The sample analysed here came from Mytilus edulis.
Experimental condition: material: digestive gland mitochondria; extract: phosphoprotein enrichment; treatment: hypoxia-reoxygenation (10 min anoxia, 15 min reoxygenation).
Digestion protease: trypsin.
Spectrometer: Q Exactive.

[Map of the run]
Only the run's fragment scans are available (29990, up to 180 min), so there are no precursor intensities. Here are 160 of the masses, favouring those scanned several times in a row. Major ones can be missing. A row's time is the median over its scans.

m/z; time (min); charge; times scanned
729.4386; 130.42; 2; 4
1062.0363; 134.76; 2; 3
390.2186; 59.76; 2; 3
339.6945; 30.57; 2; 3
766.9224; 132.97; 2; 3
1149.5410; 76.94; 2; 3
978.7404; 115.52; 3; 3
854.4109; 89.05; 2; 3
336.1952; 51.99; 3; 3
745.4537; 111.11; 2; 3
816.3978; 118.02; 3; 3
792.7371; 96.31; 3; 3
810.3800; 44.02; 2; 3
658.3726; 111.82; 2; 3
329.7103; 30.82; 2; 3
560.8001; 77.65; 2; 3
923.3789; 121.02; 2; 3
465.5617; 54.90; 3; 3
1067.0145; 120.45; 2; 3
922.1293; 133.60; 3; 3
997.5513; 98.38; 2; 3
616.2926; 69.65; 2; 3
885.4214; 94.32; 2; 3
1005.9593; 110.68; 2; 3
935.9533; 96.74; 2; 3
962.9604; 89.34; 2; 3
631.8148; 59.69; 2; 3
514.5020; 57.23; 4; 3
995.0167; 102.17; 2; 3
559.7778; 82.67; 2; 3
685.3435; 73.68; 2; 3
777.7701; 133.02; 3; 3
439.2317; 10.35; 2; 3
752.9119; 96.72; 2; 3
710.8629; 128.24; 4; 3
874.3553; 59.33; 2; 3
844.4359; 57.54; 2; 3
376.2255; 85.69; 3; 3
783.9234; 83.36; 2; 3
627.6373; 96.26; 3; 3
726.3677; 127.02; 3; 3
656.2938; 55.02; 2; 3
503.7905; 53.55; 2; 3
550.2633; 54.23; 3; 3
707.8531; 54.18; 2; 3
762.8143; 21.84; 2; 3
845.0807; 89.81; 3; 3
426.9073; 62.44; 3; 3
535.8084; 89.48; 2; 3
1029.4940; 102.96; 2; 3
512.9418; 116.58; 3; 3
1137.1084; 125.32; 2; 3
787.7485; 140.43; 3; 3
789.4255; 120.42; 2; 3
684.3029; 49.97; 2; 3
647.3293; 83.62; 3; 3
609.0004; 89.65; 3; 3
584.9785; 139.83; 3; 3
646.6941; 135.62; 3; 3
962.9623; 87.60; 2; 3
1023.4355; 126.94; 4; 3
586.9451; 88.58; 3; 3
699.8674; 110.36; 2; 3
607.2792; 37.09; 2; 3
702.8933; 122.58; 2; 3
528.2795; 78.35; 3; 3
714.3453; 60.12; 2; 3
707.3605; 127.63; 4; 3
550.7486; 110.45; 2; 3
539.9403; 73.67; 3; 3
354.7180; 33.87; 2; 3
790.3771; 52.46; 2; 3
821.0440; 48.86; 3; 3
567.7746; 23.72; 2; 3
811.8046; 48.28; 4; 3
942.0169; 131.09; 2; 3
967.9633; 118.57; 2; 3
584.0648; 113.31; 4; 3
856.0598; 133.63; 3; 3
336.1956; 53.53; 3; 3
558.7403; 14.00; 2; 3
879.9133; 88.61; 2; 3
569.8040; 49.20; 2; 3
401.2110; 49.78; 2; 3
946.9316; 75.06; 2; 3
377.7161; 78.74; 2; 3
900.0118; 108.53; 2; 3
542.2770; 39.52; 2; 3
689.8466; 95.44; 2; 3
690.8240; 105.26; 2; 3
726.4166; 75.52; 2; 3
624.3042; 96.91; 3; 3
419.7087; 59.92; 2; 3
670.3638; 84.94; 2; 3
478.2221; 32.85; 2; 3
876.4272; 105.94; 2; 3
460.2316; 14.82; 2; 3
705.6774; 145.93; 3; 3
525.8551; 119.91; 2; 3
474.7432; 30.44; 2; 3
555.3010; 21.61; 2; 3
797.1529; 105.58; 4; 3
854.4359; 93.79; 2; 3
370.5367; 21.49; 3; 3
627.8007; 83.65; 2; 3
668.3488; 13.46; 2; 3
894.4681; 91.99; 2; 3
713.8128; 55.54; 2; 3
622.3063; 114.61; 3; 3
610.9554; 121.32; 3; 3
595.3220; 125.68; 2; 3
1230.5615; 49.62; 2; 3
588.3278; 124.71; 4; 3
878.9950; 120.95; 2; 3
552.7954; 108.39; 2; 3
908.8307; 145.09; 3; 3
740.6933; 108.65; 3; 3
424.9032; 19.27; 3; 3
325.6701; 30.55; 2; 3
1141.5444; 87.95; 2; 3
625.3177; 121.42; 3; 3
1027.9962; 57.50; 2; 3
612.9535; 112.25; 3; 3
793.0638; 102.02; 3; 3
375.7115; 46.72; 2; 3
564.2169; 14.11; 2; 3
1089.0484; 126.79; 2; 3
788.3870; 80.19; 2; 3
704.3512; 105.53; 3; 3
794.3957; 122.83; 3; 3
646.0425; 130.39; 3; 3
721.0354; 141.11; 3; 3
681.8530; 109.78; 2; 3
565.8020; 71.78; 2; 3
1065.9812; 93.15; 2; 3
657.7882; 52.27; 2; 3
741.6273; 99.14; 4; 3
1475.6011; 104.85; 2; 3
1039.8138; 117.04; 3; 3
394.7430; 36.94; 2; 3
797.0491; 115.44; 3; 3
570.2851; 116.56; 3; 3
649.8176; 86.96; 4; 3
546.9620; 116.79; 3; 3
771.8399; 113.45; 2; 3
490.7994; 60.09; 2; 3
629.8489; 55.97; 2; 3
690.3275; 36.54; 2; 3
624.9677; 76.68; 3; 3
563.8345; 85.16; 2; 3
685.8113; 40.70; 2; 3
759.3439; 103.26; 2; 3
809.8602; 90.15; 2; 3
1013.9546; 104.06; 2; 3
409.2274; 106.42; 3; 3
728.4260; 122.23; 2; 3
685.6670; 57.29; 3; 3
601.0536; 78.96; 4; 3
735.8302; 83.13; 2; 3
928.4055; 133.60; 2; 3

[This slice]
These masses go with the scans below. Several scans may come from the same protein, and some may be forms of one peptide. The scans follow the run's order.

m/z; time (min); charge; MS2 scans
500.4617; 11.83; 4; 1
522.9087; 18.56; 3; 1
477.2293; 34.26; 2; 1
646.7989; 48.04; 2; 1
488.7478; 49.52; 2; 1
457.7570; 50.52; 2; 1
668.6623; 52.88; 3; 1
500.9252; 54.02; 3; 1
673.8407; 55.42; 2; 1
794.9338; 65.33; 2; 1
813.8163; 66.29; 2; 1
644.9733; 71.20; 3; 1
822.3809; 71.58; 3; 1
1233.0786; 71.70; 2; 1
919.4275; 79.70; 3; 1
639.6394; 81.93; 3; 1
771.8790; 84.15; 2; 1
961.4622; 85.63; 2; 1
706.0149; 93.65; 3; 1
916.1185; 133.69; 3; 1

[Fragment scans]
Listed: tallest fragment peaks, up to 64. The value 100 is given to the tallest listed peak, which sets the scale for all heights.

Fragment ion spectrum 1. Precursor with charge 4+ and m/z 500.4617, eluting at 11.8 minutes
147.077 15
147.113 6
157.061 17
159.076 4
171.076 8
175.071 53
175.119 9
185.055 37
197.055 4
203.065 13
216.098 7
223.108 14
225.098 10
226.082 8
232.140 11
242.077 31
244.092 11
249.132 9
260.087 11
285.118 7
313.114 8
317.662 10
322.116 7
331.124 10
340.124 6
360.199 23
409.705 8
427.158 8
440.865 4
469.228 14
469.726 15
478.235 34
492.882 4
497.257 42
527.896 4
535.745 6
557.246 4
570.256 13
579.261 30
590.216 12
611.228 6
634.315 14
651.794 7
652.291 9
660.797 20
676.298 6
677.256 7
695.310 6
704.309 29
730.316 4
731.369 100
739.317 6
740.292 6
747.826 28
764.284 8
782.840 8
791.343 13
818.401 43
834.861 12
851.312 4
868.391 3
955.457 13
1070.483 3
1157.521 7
Explained peaks:
159.076  internal-AS
175.071  a2
175.119  y1
185.055  b2-H2O
203.065  b2
216.098  internal-SGA
225.098  internal-HS
232.140  y2
242.077  b3-H2O
249.132  y4²⁺
260.087  b3
313.114  b4-H2O
317.662  y5²⁺
322.116  internal-SDH-H2O
331.124  b4
340.124  internal-SDH
360.199  y3
409.705  y7²⁺
427.158  internal-SDHS
440.865  y11³⁺
469.228  y8-H2O²⁺
469.726  y8-H2O²⁺+i
478.235  y8²⁺
497.257  y4
527.896  y14³⁺
535.745  y9²⁺
570.256  y10-H2O²⁺
579.261  y10²⁺
634.315  y5
651.794  y11-H2O²⁺
652.291  y11-H2O²⁺+i
660.797  y11²⁺
695.310  y12-H2O²⁺
704.309  y12²⁺
731.369  y6
739.317  y13-NH3²⁺
747.826  y13²⁺
791.343  y14²⁺
818.401  y7
834.861  y15²⁺
955.457  y8
1070.483  y9
1157.521  y10
Rank 1: DSGASSSSYSDHSPHHQGR - firm
From: Disco-interacting protein 2 homolog B,Disco-interacting protein 2 homolog C,Disco-interacting protein 2 homolog A,Disco-interacting protein 2,Disco-interacting protein 2 homolog B-A (MEDL_26089, A0A8S3RZ38)

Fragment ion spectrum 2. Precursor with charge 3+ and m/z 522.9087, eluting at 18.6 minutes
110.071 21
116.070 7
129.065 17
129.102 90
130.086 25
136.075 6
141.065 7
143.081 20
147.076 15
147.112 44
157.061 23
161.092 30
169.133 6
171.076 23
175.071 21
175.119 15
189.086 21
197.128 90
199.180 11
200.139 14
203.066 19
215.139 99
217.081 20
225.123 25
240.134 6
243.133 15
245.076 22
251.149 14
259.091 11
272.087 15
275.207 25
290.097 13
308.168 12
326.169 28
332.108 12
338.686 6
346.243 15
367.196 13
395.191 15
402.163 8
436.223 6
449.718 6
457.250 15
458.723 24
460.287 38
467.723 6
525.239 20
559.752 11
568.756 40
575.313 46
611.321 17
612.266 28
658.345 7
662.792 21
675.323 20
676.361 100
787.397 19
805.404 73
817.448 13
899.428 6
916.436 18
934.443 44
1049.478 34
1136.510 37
Explained peaks:
129.102  y1-H2O
130.086  y1-NH3
147.076  internal-SS-CO
147.112  y1
157.061  internal-SS-H2O
161.092  internal-TS-CO
171.076  internal-TS-H2O
175.071  internal-SS
189.086  internal-TS
200.139  internal-AK
203.066  internal-SD
215.139  a2
217.081  internal-TD
225.123  b2-H2O
243.133  b2
245.076  internal-DE
259.091  internal-EE
272.087  internal-SSD-H2O
275.207  y2
290.097  internal-SSD
326.169  b3-H2O
332.108  internal-SDE
338.686  y6²⁺
346.243  y3
402.163  internal-TDNA
458.723  y8-H2O²⁺
460.287  y4
467.723  y8²⁺
525.239  y9²⁺
559.752  y10-H2O²⁺
568.756  y10²⁺
575.313  y5
612.266  y11²⁺
658.345  y6-H2O
662.792  y12²⁺
676.361  y6
787.397  y7-H2O
805.404  y7
916.436  y8-H2O
934.443  y8
1049.478  y9
1136.510  y10
Rank 1: ELTSSDEETDNAKK - firm
From: Disco-interacting protein 2 homolog B,Disco-interacting protein 2 homolog C,Disco-interacting protein 2 homolog A,Disco-interacting protein 2,Disco-interacting protein 2 homolog B-A (MEDL_26089, A0A8S3RZ38)

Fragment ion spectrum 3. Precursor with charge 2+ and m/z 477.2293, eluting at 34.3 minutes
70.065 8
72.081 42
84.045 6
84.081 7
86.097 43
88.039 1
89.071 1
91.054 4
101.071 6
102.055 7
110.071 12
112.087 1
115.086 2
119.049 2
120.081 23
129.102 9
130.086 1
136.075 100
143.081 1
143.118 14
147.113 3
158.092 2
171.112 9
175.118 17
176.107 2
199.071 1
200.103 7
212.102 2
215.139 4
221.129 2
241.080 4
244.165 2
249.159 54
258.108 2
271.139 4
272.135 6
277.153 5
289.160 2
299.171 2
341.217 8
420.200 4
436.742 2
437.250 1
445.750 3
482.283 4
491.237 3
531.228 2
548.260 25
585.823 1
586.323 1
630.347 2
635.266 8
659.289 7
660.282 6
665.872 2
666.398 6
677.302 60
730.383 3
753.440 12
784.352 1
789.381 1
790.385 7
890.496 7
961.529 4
Explained peaks:
84.045  imm E-H2O
86.097  imm L/I
102.055  imm E
112.087  imm R-NH3
136.075  imm Y
158.092  y1-NH3
175.118  y1
249.159  a2
258.108  internal-EGA
272.135  y2-NH3
277.153  b2
289.160  y2
420.200  y3
491.237  y4
531.228  y5-NH3
548.260  y5
659.289  y6-H2O
677.302  y6
790.385  y7
Rank 1: YIEGAMNR - firm
From: Ig-like domain-containing protein (MEDL_45308, A0A8S3TS56)

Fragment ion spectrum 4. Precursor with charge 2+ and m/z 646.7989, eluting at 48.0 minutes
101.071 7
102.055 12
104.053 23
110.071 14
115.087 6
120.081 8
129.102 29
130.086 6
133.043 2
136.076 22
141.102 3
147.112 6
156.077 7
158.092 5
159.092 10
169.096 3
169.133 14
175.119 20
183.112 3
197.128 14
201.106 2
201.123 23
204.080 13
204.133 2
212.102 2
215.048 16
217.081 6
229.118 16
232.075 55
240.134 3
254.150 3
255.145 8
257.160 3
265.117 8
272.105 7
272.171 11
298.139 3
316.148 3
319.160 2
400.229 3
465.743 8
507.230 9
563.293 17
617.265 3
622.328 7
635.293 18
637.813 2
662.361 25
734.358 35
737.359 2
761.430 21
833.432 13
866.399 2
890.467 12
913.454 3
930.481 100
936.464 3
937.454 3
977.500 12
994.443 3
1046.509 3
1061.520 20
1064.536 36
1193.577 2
Explained peaks:
101.071  imm Q
104.053  imm M
133.043  imm C(cam)
158.092  y1-NH3
169.133  internal-PV-CO
175.119  y1
197.128  internal-PV
204.080  a2
232.075  b2
465.743  y8²⁺
507.230  y4
635.293  y5
734.358  y6
833.432  y7
913.454  y8-NH3
930.481  y8
1061.520  y9
Rank 1: AC[+57.0215]MPVVQTAC[+57.0215]R - firm
From: GLG1 (MEDL_68491, A0A8S3VGQ8)

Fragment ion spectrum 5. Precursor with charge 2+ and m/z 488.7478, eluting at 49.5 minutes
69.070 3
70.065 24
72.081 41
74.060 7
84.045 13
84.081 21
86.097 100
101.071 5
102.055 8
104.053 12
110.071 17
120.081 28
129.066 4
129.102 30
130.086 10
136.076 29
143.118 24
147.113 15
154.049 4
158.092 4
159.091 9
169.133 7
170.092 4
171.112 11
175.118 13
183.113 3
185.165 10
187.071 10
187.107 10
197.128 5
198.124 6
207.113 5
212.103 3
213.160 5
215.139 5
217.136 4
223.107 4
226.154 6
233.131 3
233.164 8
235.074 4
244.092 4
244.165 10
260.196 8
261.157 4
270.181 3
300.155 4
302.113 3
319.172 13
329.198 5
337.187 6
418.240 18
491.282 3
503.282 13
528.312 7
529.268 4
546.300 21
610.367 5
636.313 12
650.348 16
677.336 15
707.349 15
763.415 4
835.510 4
Explained peaks:
72.081  imm V
84.045  imm E-H2O
86.097  imm L/I
101.071  imm Q
102.055  a1
104.053  imm M
158.092  y1-NH3
175.118  y1
187.071  b2
300.155  b3
319.172  y3
418.240  y4
529.268  y5-NH3
546.300  y5
677.336  y6
Rank 1: EGLMQVSGR - firm
From: Disco-interacting protein 2 homolog B,Disco-interacting protein 2 homolog C,Disco-interacting protein 2 homolog A,Disco-interacting protein 2,Disco-interacting protein 2 homolog B-A (MEDL_26089, A0A8S3RZ38)

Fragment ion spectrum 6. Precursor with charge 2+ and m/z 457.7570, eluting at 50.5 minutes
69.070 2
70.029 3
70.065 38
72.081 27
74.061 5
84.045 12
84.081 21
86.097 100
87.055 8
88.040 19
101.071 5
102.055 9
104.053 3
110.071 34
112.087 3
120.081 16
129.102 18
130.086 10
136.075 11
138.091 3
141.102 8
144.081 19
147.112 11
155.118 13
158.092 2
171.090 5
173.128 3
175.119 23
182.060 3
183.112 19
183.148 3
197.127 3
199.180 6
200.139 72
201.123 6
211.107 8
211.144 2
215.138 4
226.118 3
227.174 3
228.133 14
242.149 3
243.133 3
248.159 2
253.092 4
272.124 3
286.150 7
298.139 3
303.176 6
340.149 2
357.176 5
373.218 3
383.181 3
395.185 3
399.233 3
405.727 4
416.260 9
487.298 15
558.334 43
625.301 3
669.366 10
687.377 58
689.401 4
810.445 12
Explained peaks:
84.045  imm E-H2O
86.097  imm L/I
87.055  a1
101.071  imm Q
102.055  imm E
112.087  imm R-NH3
158.092  y1-NH3
175.119  y1
200.139  a2
211.107  b2-NH3
215.138  internal-LE-CO
228.133  b2
242.149  internal-LQ
243.133  internal-LE
272.124  internal-EAA
286.150  y2-NH3
303.176  y2
340.149  b3-NH3
357.176  b3
399.233  y3-NH3
416.260  y3
487.298  y4
558.334  y5
669.366  y6-H2O
687.377  y6
Rank 1: NLEAALQR - firm
From: Disco-interacting protein 2 homolog B,Disco-interacting protein 2 homolog C,Disco-interacting protein 2 homolog A,Disco-interacting protein 2,Disco-interacting protein 2 homolog B-A (MEDL_26089, A0A8S3RZ38)

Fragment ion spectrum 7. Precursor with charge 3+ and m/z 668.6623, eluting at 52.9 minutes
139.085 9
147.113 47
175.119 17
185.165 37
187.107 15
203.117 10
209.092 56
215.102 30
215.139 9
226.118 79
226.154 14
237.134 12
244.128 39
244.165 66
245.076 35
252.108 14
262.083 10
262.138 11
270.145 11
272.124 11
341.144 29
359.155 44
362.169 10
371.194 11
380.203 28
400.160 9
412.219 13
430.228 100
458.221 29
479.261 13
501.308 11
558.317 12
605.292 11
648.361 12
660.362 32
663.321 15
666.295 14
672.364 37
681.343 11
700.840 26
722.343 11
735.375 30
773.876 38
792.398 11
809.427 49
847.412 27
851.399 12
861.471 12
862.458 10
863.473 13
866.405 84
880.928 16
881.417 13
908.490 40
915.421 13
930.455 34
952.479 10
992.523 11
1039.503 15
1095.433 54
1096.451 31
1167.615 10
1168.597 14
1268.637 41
Explained peaks:
147.113  y1
187.107  internal-DV-CO
215.102  internal-DV
226.118  b2-H2O
226.154  internal-KP
237.134  internal-VH
244.128  b2
252.108  internal-HN
262.083  internal-TC[+57.0215]
262.138  y2
341.144  b3-H2O
359.155  b3
362.169  internal-DVF
380.203  internal-HNK
412.219  y4-H2O
430.228  y4
458.221  b4
558.317  y5
605.292  b5
672.364  y6
773.876  y13²⁺
792.398  y7-NH3
809.427  y7
880.928  y15²⁺
908.490  y8
1268.637  y11
Rank 1: DKDVFMTC[+57.0215]VVHNKPADK - firm
From: Ig-like domain-containing protein (MEDL_45308, A0A8S3TS56)

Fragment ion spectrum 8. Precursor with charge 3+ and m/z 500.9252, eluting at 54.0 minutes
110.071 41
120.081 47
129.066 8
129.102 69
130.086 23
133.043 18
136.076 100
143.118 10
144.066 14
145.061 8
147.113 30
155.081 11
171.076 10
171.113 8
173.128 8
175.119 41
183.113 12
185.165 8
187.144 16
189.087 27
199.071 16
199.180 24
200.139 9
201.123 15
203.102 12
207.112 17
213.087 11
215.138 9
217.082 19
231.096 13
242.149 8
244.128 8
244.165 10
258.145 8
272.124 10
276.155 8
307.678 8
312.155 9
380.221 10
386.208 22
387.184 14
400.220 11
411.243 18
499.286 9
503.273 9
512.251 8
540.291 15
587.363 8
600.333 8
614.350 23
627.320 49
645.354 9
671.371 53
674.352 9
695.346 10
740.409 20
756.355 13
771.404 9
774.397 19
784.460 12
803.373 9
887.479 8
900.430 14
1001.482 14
Explained peaks:
110.071  imm H
133.043  imm C(cam)
175.119  y1
272.124  internal-GDV
400.220  b4
411.243  y3
499.286  b5
540.291  y4
600.333  b6
627.320  y5
740.409  y6
900.430  y7
1001.482  y8
Rank 1: KGDVVTC[+57.0215]LSEHVR selected as M+1 - firm
From: GLG1 (MEDL_68491, A0A8S3VGQ8)

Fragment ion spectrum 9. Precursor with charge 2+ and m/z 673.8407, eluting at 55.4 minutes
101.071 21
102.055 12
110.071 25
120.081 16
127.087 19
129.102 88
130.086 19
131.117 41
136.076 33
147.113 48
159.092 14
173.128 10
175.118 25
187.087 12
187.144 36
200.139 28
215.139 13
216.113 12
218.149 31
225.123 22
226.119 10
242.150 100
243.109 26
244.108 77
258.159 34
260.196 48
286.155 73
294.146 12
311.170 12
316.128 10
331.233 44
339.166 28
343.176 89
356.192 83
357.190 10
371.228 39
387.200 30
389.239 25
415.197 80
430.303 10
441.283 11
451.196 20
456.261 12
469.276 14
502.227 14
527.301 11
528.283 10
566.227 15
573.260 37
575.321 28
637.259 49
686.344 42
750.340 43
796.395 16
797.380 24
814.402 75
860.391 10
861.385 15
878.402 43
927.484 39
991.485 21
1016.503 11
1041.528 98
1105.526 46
Explained peaks:
101.071  imm Q
102.055  imm E
175.118  y1
225.123  b2-NH3
242.150  b2
339.166  b3-NH3
356.192  b3
387.200  y3-CH4SO
441.283  a4
451.196  y3
469.276  b4
502.227  y4-CH4SO
566.227  y4
573.260  y5-CH4SO
637.259  y5
686.344  y6-CH4SO
750.340  y6
814.402  y7-CH4SO
860.391  y7-H2O
878.402  y7
927.484  y8-CH4SO
991.485  y8
1041.528  y9-CH4SO
1105.526  y9
Rank 1: IQNIQIADEM[+15.9949]R - firm
From: Ig-like domain-containing protein (MEDL_45308, A0A8S3TS56)

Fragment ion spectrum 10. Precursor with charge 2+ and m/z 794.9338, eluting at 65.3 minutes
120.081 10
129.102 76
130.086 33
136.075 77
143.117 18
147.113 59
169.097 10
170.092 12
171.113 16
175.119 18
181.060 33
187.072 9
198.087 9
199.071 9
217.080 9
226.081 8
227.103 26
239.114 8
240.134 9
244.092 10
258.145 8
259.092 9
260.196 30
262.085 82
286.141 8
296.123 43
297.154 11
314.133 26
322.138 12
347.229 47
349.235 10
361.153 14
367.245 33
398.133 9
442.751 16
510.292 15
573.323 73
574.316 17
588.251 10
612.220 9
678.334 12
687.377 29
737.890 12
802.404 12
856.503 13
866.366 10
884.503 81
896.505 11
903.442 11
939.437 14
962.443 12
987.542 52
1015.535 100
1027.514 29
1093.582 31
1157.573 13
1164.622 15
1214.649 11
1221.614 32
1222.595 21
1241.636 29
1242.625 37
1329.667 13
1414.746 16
Explained peaks:
129.102  y1-H2O
130.086  y1-NH3
147.113  y1
260.196  y2
296.123  internal-PES-H2O
314.133  internal-PES
347.229  y3
349.235  b3-H2O
367.245  b3
442.751  b8²⁺
573.323  y5
737.890  y13²⁺
856.503  a8
884.503  b8
987.542  a9
1015.535  b9
1027.514  y9
1221.614  y11
1241.636  b11
Rank 1: LPRPPPPEMPESLK selected as M+1 - good
From: SLC25A3 (MEDL_67420, A0A8S3VLU2)

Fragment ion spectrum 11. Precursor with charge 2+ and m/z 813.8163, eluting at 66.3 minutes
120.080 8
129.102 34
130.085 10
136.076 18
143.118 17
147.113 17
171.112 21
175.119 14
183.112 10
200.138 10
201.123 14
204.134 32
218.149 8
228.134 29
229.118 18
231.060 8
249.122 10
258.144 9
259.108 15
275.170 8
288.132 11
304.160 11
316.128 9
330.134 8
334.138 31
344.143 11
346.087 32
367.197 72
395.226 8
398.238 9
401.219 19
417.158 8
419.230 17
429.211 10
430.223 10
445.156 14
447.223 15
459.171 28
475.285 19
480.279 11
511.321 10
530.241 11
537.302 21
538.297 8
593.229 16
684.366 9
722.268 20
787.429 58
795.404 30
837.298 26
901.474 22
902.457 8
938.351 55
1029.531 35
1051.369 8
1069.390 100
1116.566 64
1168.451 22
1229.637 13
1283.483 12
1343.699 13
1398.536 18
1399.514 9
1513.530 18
Explained peaks:
175.119  y1
201.123  a2
229.118  b2
304.160  y2
344.143  b3
346.087  internal-DDD
445.156  internal-DDDV
459.171  b4
593.229  y4
722.268  y5
837.298  y6
938.351  y7
1051.369  y8-H2O
1069.390  y8
1168.451  y9
1283.483  y10
1513.530  y12
Rank 1: IDDDVMTDEC[+57.0215]EER - firm
From: GLG1 (MEDL_68491, A0A8S3VGQ8)
Probably co-isolated: AVLNLSGANPSQTVQK, 2+, precursor 813.94. Ions: y1 147.113, b2 171.112, y2 275.170, b4 398.238, y4 475.285, b5 511.321, y7 787.429, y8 901.474, y10 1029.531, y11 1116.566, y12 1229.637

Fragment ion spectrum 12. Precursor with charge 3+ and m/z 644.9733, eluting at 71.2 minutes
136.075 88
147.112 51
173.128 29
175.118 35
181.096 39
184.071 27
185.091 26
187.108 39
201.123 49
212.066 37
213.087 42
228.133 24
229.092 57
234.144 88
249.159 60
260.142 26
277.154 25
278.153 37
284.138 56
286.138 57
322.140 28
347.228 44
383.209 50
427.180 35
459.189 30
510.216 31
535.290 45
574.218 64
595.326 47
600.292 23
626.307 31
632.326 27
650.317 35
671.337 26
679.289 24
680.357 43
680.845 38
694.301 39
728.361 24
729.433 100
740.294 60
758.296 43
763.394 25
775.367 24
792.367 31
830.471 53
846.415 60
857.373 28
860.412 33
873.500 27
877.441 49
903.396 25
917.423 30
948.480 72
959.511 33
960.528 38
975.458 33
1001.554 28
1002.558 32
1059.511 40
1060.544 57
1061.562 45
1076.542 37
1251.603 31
Explained peaks:
147.112  y1
181.096  b2-CH4SO
260.142  y2-H2O
278.153  y2
427.180  internal-PDVD
459.189  b4
510.216  b5-CH4SO
535.290  y4
574.218  b5
650.317  y5
671.337  y12-H2O²⁺
680.357  y12²⁺
694.301  b7-CH4SO
740.294  b7-H2O
758.296  b7
763.394  y6
857.373  b8
860.412  y7-NH3
877.441  y7
948.480  y8
1059.511  y9-NH3
1076.542  y9
Rank 1: M[+15.9949]PDVDPSVQANLDKEMK - firm
From: ATPeF0F6 (MEDL_19909, A0A8S3R897)

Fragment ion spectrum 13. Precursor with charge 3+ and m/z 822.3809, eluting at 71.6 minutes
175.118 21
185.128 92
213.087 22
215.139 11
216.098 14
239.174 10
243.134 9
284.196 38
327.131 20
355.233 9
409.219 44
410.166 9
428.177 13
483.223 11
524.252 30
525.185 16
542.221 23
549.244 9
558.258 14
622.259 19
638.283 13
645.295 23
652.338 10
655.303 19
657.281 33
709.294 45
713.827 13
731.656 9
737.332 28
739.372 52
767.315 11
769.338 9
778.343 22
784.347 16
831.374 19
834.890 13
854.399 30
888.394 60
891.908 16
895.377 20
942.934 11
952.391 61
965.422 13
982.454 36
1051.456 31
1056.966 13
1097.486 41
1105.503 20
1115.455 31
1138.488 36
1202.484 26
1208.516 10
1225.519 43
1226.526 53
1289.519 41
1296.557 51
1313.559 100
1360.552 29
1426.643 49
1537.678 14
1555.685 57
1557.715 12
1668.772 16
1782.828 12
Explained peaks:
175.118  y1
185.128  b2
213.087  internal-PD
215.139  internal-IE-CO
216.098  internal-NT
243.134  internal-IE
327.131  internal-PDN
409.219  y3
428.177  internal-PDNT
483.223  y8-NH3²⁺
524.252  y4
542.221  internal-PDNTN
549.244  y9²⁺
652.338  y5
655.303  internal-PDNTNI
657.281  y11²⁺
713.827  y12²⁺
737.332  y19³⁺
739.372  y6
769.338  y13-H2O²⁺
778.343  y13²⁺
834.890  y14²⁺
854.399  y7
891.908  y15²⁺
965.422  y8-NH3
982.454  y8
1056.966  y18²⁺
1097.486  y9
1105.503  y19²⁺
1208.516  y10-H2O
1226.526  y10
1313.559  y11
1426.643  y12
1537.678  y13-H2O
1555.685  y13
1668.772  y14
1782.828  y15
Rank 1: AIAPDNTNIEISEDQDSKDAYR - good
From: Ig-like domain-containing protein (MEDL_45308, A0A8S3TS56)

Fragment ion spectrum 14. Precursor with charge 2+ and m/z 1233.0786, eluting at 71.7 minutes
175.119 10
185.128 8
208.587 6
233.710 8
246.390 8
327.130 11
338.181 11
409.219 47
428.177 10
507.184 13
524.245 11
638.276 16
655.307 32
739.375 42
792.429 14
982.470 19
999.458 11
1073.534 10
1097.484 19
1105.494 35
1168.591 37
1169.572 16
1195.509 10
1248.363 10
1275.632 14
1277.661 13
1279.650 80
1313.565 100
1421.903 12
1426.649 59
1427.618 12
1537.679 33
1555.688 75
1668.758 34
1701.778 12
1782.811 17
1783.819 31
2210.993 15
The same neutral mass as scan 13, in a different charge state and at about the same time. Shared peaks include scan 13's y8, y9, y11, y12, y13, y14, y15 and y19²⁺.
Explained peaks:
175.119  y1
185.128  b2
327.130  internal-PDN
338.181  y2
409.219  y3
428.177  internal-PDNT
524.245  y4
655.307  internal-PDNTNI
739.375  y6
982.470  y8
999.458  y17²⁺
1097.484  y9
1105.494  y19²⁺
1313.565  y11
1426.649  y12
1537.679  y13-H2O
1555.688  y13
1668.758  y14
1782.811  y15
1783.819  y15+i
Rank 1: AIAPDNTNIEISEDQDSKDAYR - firm
From: Ig-like domain-containing protein (MEDL_45308, A0A8S3TS56)

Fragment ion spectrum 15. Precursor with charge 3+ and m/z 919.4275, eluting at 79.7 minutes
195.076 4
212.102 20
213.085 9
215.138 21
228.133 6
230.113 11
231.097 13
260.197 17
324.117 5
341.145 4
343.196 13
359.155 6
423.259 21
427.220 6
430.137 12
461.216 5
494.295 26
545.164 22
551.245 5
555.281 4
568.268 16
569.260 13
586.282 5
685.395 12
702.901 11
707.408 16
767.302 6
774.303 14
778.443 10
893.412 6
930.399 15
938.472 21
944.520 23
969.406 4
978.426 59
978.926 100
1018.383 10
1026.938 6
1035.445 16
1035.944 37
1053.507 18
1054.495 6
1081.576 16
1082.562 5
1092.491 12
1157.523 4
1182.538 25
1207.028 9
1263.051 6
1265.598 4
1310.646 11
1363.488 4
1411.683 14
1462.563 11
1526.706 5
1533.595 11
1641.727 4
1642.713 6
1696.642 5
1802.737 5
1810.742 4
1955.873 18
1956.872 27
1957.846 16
Explained peaks:
215.138  b2
228.133  internal-GVA
260.197  y2
341.145  internal-QTE-H2O
343.196  b3
359.155  internal-QTE
423.259  y3
427.220  b4-NH3
430.137  internal-PGC[+57.0215]D
494.295  y4
545.164  internal-PGC[+57.0215]DD
555.281  b5-H2O
707.408  y7
778.443  y8
938.472  y9
969.406  y18-H2O²⁺
978.426  y18²⁺
978.926  y18²⁺+i
1026.938  y19-NH3²⁺
1035.445  y19²⁺
1035.944  y19²⁺+i
1053.507  y10
1182.538  y11
1207.028  y22²⁺
1310.646  y12
1411.683  y13
1526.706  y14
1641.727  y15
Rank 1: TIQTELNPGC[+57.0215]DDTKEDC[+57.0215]AGGVAYIK selected as M+1 - firm
From: Lysosomal protein NCU-G1 (MEDL_42553, A0A8S3T7Z5)

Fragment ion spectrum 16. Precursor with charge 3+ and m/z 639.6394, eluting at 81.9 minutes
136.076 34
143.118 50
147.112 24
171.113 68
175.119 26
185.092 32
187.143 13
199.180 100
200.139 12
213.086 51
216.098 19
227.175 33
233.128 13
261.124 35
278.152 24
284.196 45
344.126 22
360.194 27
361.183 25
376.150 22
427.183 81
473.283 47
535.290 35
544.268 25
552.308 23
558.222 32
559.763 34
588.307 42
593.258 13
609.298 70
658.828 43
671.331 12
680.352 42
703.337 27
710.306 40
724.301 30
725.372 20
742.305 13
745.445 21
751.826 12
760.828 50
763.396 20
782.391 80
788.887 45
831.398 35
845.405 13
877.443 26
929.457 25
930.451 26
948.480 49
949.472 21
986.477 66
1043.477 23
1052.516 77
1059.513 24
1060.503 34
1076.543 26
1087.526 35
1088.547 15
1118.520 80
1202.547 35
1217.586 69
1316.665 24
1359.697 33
Compared with scan 12, this peptide measures about 16.00 Da lighter. Shared peaks include that scan's y1, y2, y4, y6, y7, y8, y9 and y12²⁺. Shifted by that mass: that scan's b5 to 558.222, b7 to 742.305.
Explained peaks:
147.112  y1
261.124  y2-NH3
278.152  y2
344.126  b3
427.183  internal-PDVD
535.290  y4
558.222  b5
588.307  y10²⁺
680.352  y12²⁺
724.301  b7-H2O
742.305  b7
763.396  y6
877.443  y7
948.480  y8
1059.513  y9-NH3
1076.543  y9
1359.697  y12
Rank 1: MPDVDPSVQANLDKEMK - firm
From: ATPeF0F6 (MEDL_19909, A0A8S3R897)

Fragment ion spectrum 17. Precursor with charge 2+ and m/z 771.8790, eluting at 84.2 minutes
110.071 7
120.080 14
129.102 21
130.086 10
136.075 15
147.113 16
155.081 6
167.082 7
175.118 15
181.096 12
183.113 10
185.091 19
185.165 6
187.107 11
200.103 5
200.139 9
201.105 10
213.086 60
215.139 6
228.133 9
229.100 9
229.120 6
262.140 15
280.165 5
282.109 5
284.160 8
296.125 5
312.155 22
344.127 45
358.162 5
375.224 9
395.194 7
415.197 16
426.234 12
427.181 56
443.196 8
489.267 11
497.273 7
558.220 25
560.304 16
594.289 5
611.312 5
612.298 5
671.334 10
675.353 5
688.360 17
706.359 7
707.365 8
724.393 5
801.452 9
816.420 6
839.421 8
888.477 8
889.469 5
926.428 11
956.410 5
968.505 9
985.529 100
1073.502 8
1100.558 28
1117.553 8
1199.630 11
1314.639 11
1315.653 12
Explained peaks: -
Rank 1: no peptide assigned

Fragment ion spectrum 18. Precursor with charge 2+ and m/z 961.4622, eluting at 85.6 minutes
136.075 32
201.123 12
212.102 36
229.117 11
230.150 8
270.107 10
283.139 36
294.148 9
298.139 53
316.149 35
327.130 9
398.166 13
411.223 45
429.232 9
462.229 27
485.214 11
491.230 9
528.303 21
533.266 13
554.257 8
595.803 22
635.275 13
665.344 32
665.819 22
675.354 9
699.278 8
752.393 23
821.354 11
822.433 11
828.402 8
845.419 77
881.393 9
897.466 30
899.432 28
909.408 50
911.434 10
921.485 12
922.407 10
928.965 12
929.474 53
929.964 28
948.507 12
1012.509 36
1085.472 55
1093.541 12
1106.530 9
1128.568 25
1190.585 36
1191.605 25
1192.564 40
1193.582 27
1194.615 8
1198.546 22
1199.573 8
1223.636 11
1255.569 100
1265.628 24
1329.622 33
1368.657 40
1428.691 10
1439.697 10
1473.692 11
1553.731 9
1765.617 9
Explained peaks:
136.075  imm Y
283.139  internal-PNA
327.130  internal-DPN
398.166  internal-DPNA
462.229  y4
533.266  y5
554.257  b6
821.354  y7
922.407  y8
1085.472  y9
1198.546  y10
1255.569  y11
1368.657  y12
1439.697  y13
1553.731  y14
Rank 1: GVDPNALGLYTC[+57.0215]QASNNK - firm
From: Ig-like domain-containing protein (MEDL_45308, A0A8S3TS56)

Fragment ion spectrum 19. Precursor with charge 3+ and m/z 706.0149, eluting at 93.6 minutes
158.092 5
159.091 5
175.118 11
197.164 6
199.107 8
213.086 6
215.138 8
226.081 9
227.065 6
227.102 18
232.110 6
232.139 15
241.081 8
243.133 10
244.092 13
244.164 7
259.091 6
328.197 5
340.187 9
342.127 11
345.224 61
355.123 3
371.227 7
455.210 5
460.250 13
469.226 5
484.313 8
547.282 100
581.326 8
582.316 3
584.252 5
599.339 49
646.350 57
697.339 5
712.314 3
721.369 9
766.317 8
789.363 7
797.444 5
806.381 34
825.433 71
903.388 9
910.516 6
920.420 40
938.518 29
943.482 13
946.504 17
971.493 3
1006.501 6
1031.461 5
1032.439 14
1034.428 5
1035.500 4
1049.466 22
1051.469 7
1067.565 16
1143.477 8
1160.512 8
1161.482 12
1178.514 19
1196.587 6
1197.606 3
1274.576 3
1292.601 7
Explained peaks:
158.092  y1-NH3
175.118  y1
199.107  internal-PE-CO
213.086  internal-DP
215.138  internal-IE-CO
226.081  internal-EN-H2O
227.102  internal-PE
232.139  y2
241.081  internal-EE-H2O
243.133  internal-IE
244.092  internal-EN
259.091  internal-EE
328.197  y3-NH3
340.187  b6-NH3²⁺
342.127  internal-DPE
345.224  y3
371.227  b3
455.210  internal-ELDP
460.250  y4
469.226  internal-PEIE
484.313  b4
547.282  y5
581.326  b5-H2O
582.316  b5-NH3
599.339  b5
646.350  y6
712.314  internal-PEIEEN
806.381  y7
825.433  b7
903.388  y8-NH3
910.516  a8
920.420  y8
938.518  b8
1031.461  y9-H2O
1032.439  y9-NH3
1049.466  y9
1067.565  b9
1161.482  y10-NH3
1178.514  y10
1274.576  y11-NH3
Rank 1: KIELDPEIEENC[+57.0215]VSDLGR - firm
From: GLG1 (MEDL_68491, A0A8S3VGQ8)

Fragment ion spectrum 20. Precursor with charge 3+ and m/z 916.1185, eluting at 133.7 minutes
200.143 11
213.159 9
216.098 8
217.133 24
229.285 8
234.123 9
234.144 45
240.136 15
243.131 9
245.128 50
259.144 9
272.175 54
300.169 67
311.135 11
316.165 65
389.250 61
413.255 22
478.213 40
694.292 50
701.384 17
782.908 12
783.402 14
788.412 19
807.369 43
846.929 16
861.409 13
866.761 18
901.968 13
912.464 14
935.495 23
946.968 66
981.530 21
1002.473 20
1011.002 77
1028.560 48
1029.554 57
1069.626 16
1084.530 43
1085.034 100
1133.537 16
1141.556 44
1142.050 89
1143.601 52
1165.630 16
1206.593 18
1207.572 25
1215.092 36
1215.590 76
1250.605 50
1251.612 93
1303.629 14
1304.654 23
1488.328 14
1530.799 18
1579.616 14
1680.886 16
Explained peaks:
217.133  a2
245.128  b2
316.165  b3
389.250  y3
846.929  y14²⁺
946.968  y16²⁺
1011.002  y17²⁺
1084.530  y18²⁺
1085.034  y18²⁺+i
1141.556  y19²⁺
1142.050  y19²⁺+i
1215.092  y20²⁺
1215.590  y20²⁺+i
1250.605  y21²⁺
1304.654  y11-H2O
Rank 1: FPAFNFQAEELQVFTEERGDITR selected as M+2 - good
From: ATPeF0F6 (MEDL_19909, A0A8S3R897)

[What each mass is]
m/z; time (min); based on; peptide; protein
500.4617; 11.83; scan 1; DSGASSSSYSDHSPHHQGR; Disco-interacting protein 2 homolog B,Disco-interacting protein 2 homolog C,Disco-interacting protein 2 homolog A,Disco-interacting protein 2,Disco-interacting protein 2 homolog B-A (A0A8S3RZ38)
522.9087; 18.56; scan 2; ELTSSDEETDNAKK; Disco-interacting protein 2 homolog B,Disco-interacting protein 2 homolog C,Disco-interacting protein 2 homolog A,Disco-interacting protein 2,Disco-interacting protein 2 homolog B-A (A0A8S3RZ38)
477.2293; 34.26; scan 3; YIEGAMNR; Ig-like domain-containing protein (A0A8S3TS56)
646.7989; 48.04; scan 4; AC[+57.0215]MPVVQTAC[+57.0215]R; GLG1 (A0A8S3VGQ8)
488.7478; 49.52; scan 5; EGLMQVSGR; Disco-interacting protein 2 homolog B,Disco-interacting protein 2 homolog C,Disco-interacting protein 2 homolog A,Disco-interacting protein 2,Disco-interacting protein 2 homolog B-A (A0A8S3RZ38)
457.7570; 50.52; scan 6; NLEAALQR; Disco-interacting protein 2 homolog B,Disco-interacting protein 2 homolog C,Disco-interacting protein 2 homolog A,Disco-interacting protein 2,Disco-interacting protein 2 homolog B-A (A0A8S3RZ38)
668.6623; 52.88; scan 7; DKDVFMTC[+57.0215]VVHNKPADK; Ig-like domain-containing protein (A0A8S3TS56)
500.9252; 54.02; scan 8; KGDVVTC[+57.0215]LSEHVR selected as M+1; GLG1 (A0A8S3VGQ8)
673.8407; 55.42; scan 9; IQNIQIADEM[+15.9949]R; Ig-like domain-containing protein (A0A8S3TS56)
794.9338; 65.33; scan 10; LPRPPPPEMPESLK selected as M+1; SLC25A3 (A0A8S3VLU2)
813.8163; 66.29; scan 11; IDDDVMTDEC[+57.0215]EER; GLG1 (A0A8S3VGQ8)
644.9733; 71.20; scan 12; M[+15.9949]PDVDPSVQANLDKEMK; ATPeF0F6 (A0A8S3R897)
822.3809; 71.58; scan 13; AIAPDNTNIEISEDQDSKDAYR; Ig-like domain-containing protein (A0A8S3TS56)
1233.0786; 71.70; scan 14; AIAPDNTNIEISEDQDSKDAYR; Ig-like domain-containing protein (A0A8S3TS56)
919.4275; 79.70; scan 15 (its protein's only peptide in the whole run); TIQTELNPGC[+57.0215]DDTKEDC[+57.0215]AGGVAYIK selected as M+1; Lysosomal protein NCU-G1 (A0A8S3T7Z5) (rests on one peptide)
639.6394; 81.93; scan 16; MPDVDPSVQANLDKEMK; ATPeF0F6 (A0A8S3R897)
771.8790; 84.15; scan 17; no label; -
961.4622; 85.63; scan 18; GVDPNALGLYTC[+57.0215]QASNNK; Ig-like domain-containing protein (A0A8S3TS56)
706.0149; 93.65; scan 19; KIELDPEIEENC[+57.0215]VSDLGR; GLG1 (A0A8S3VGQ8)
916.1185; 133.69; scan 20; FPAFNFQAEELQVFTEERGDITR selected as M+2; ATPeF0F6 (A0A8S3R897)

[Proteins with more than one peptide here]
- Scans 1, 2, 5 and 6: 4 peptides of Disco-interacting protein 2 homolog B,Disco-interacting protein 2 homolog C,Disco-interacting protein 2 homolog A,Disco-interacting protein 2,Disco-interacting protein 2 homolog B-A (MEDL_26089, A0A8S3RZ38). These scans cover residues 151-169, 391-398, 708-716 and 870-883 of its 1490 residues.
- Scans 3, 7, 9, 13, 14 and 18: 5 peptides of Ig-like domain-containing protein (MEDL_45308, A0A8S3TS56). These scans cover residues 45-61, 67-88, 103-113, 280-287 and 296-313 of its 365 residues.
- Scans 4, 8, 11 and 19: 4 peptides of GLG1 (MEDL_68491, A0A8S3VGQ8). These scans cover residues 628-638, 655-667, 750-767 and 898-910 of its 1026 residues.
- Scans 12, 16 and 20: 2 peptides of ATPeF0F6 (MEDL_19909, A0A8S3R897). These scans cover residues 261-277 and 296-318 of its 348 residues.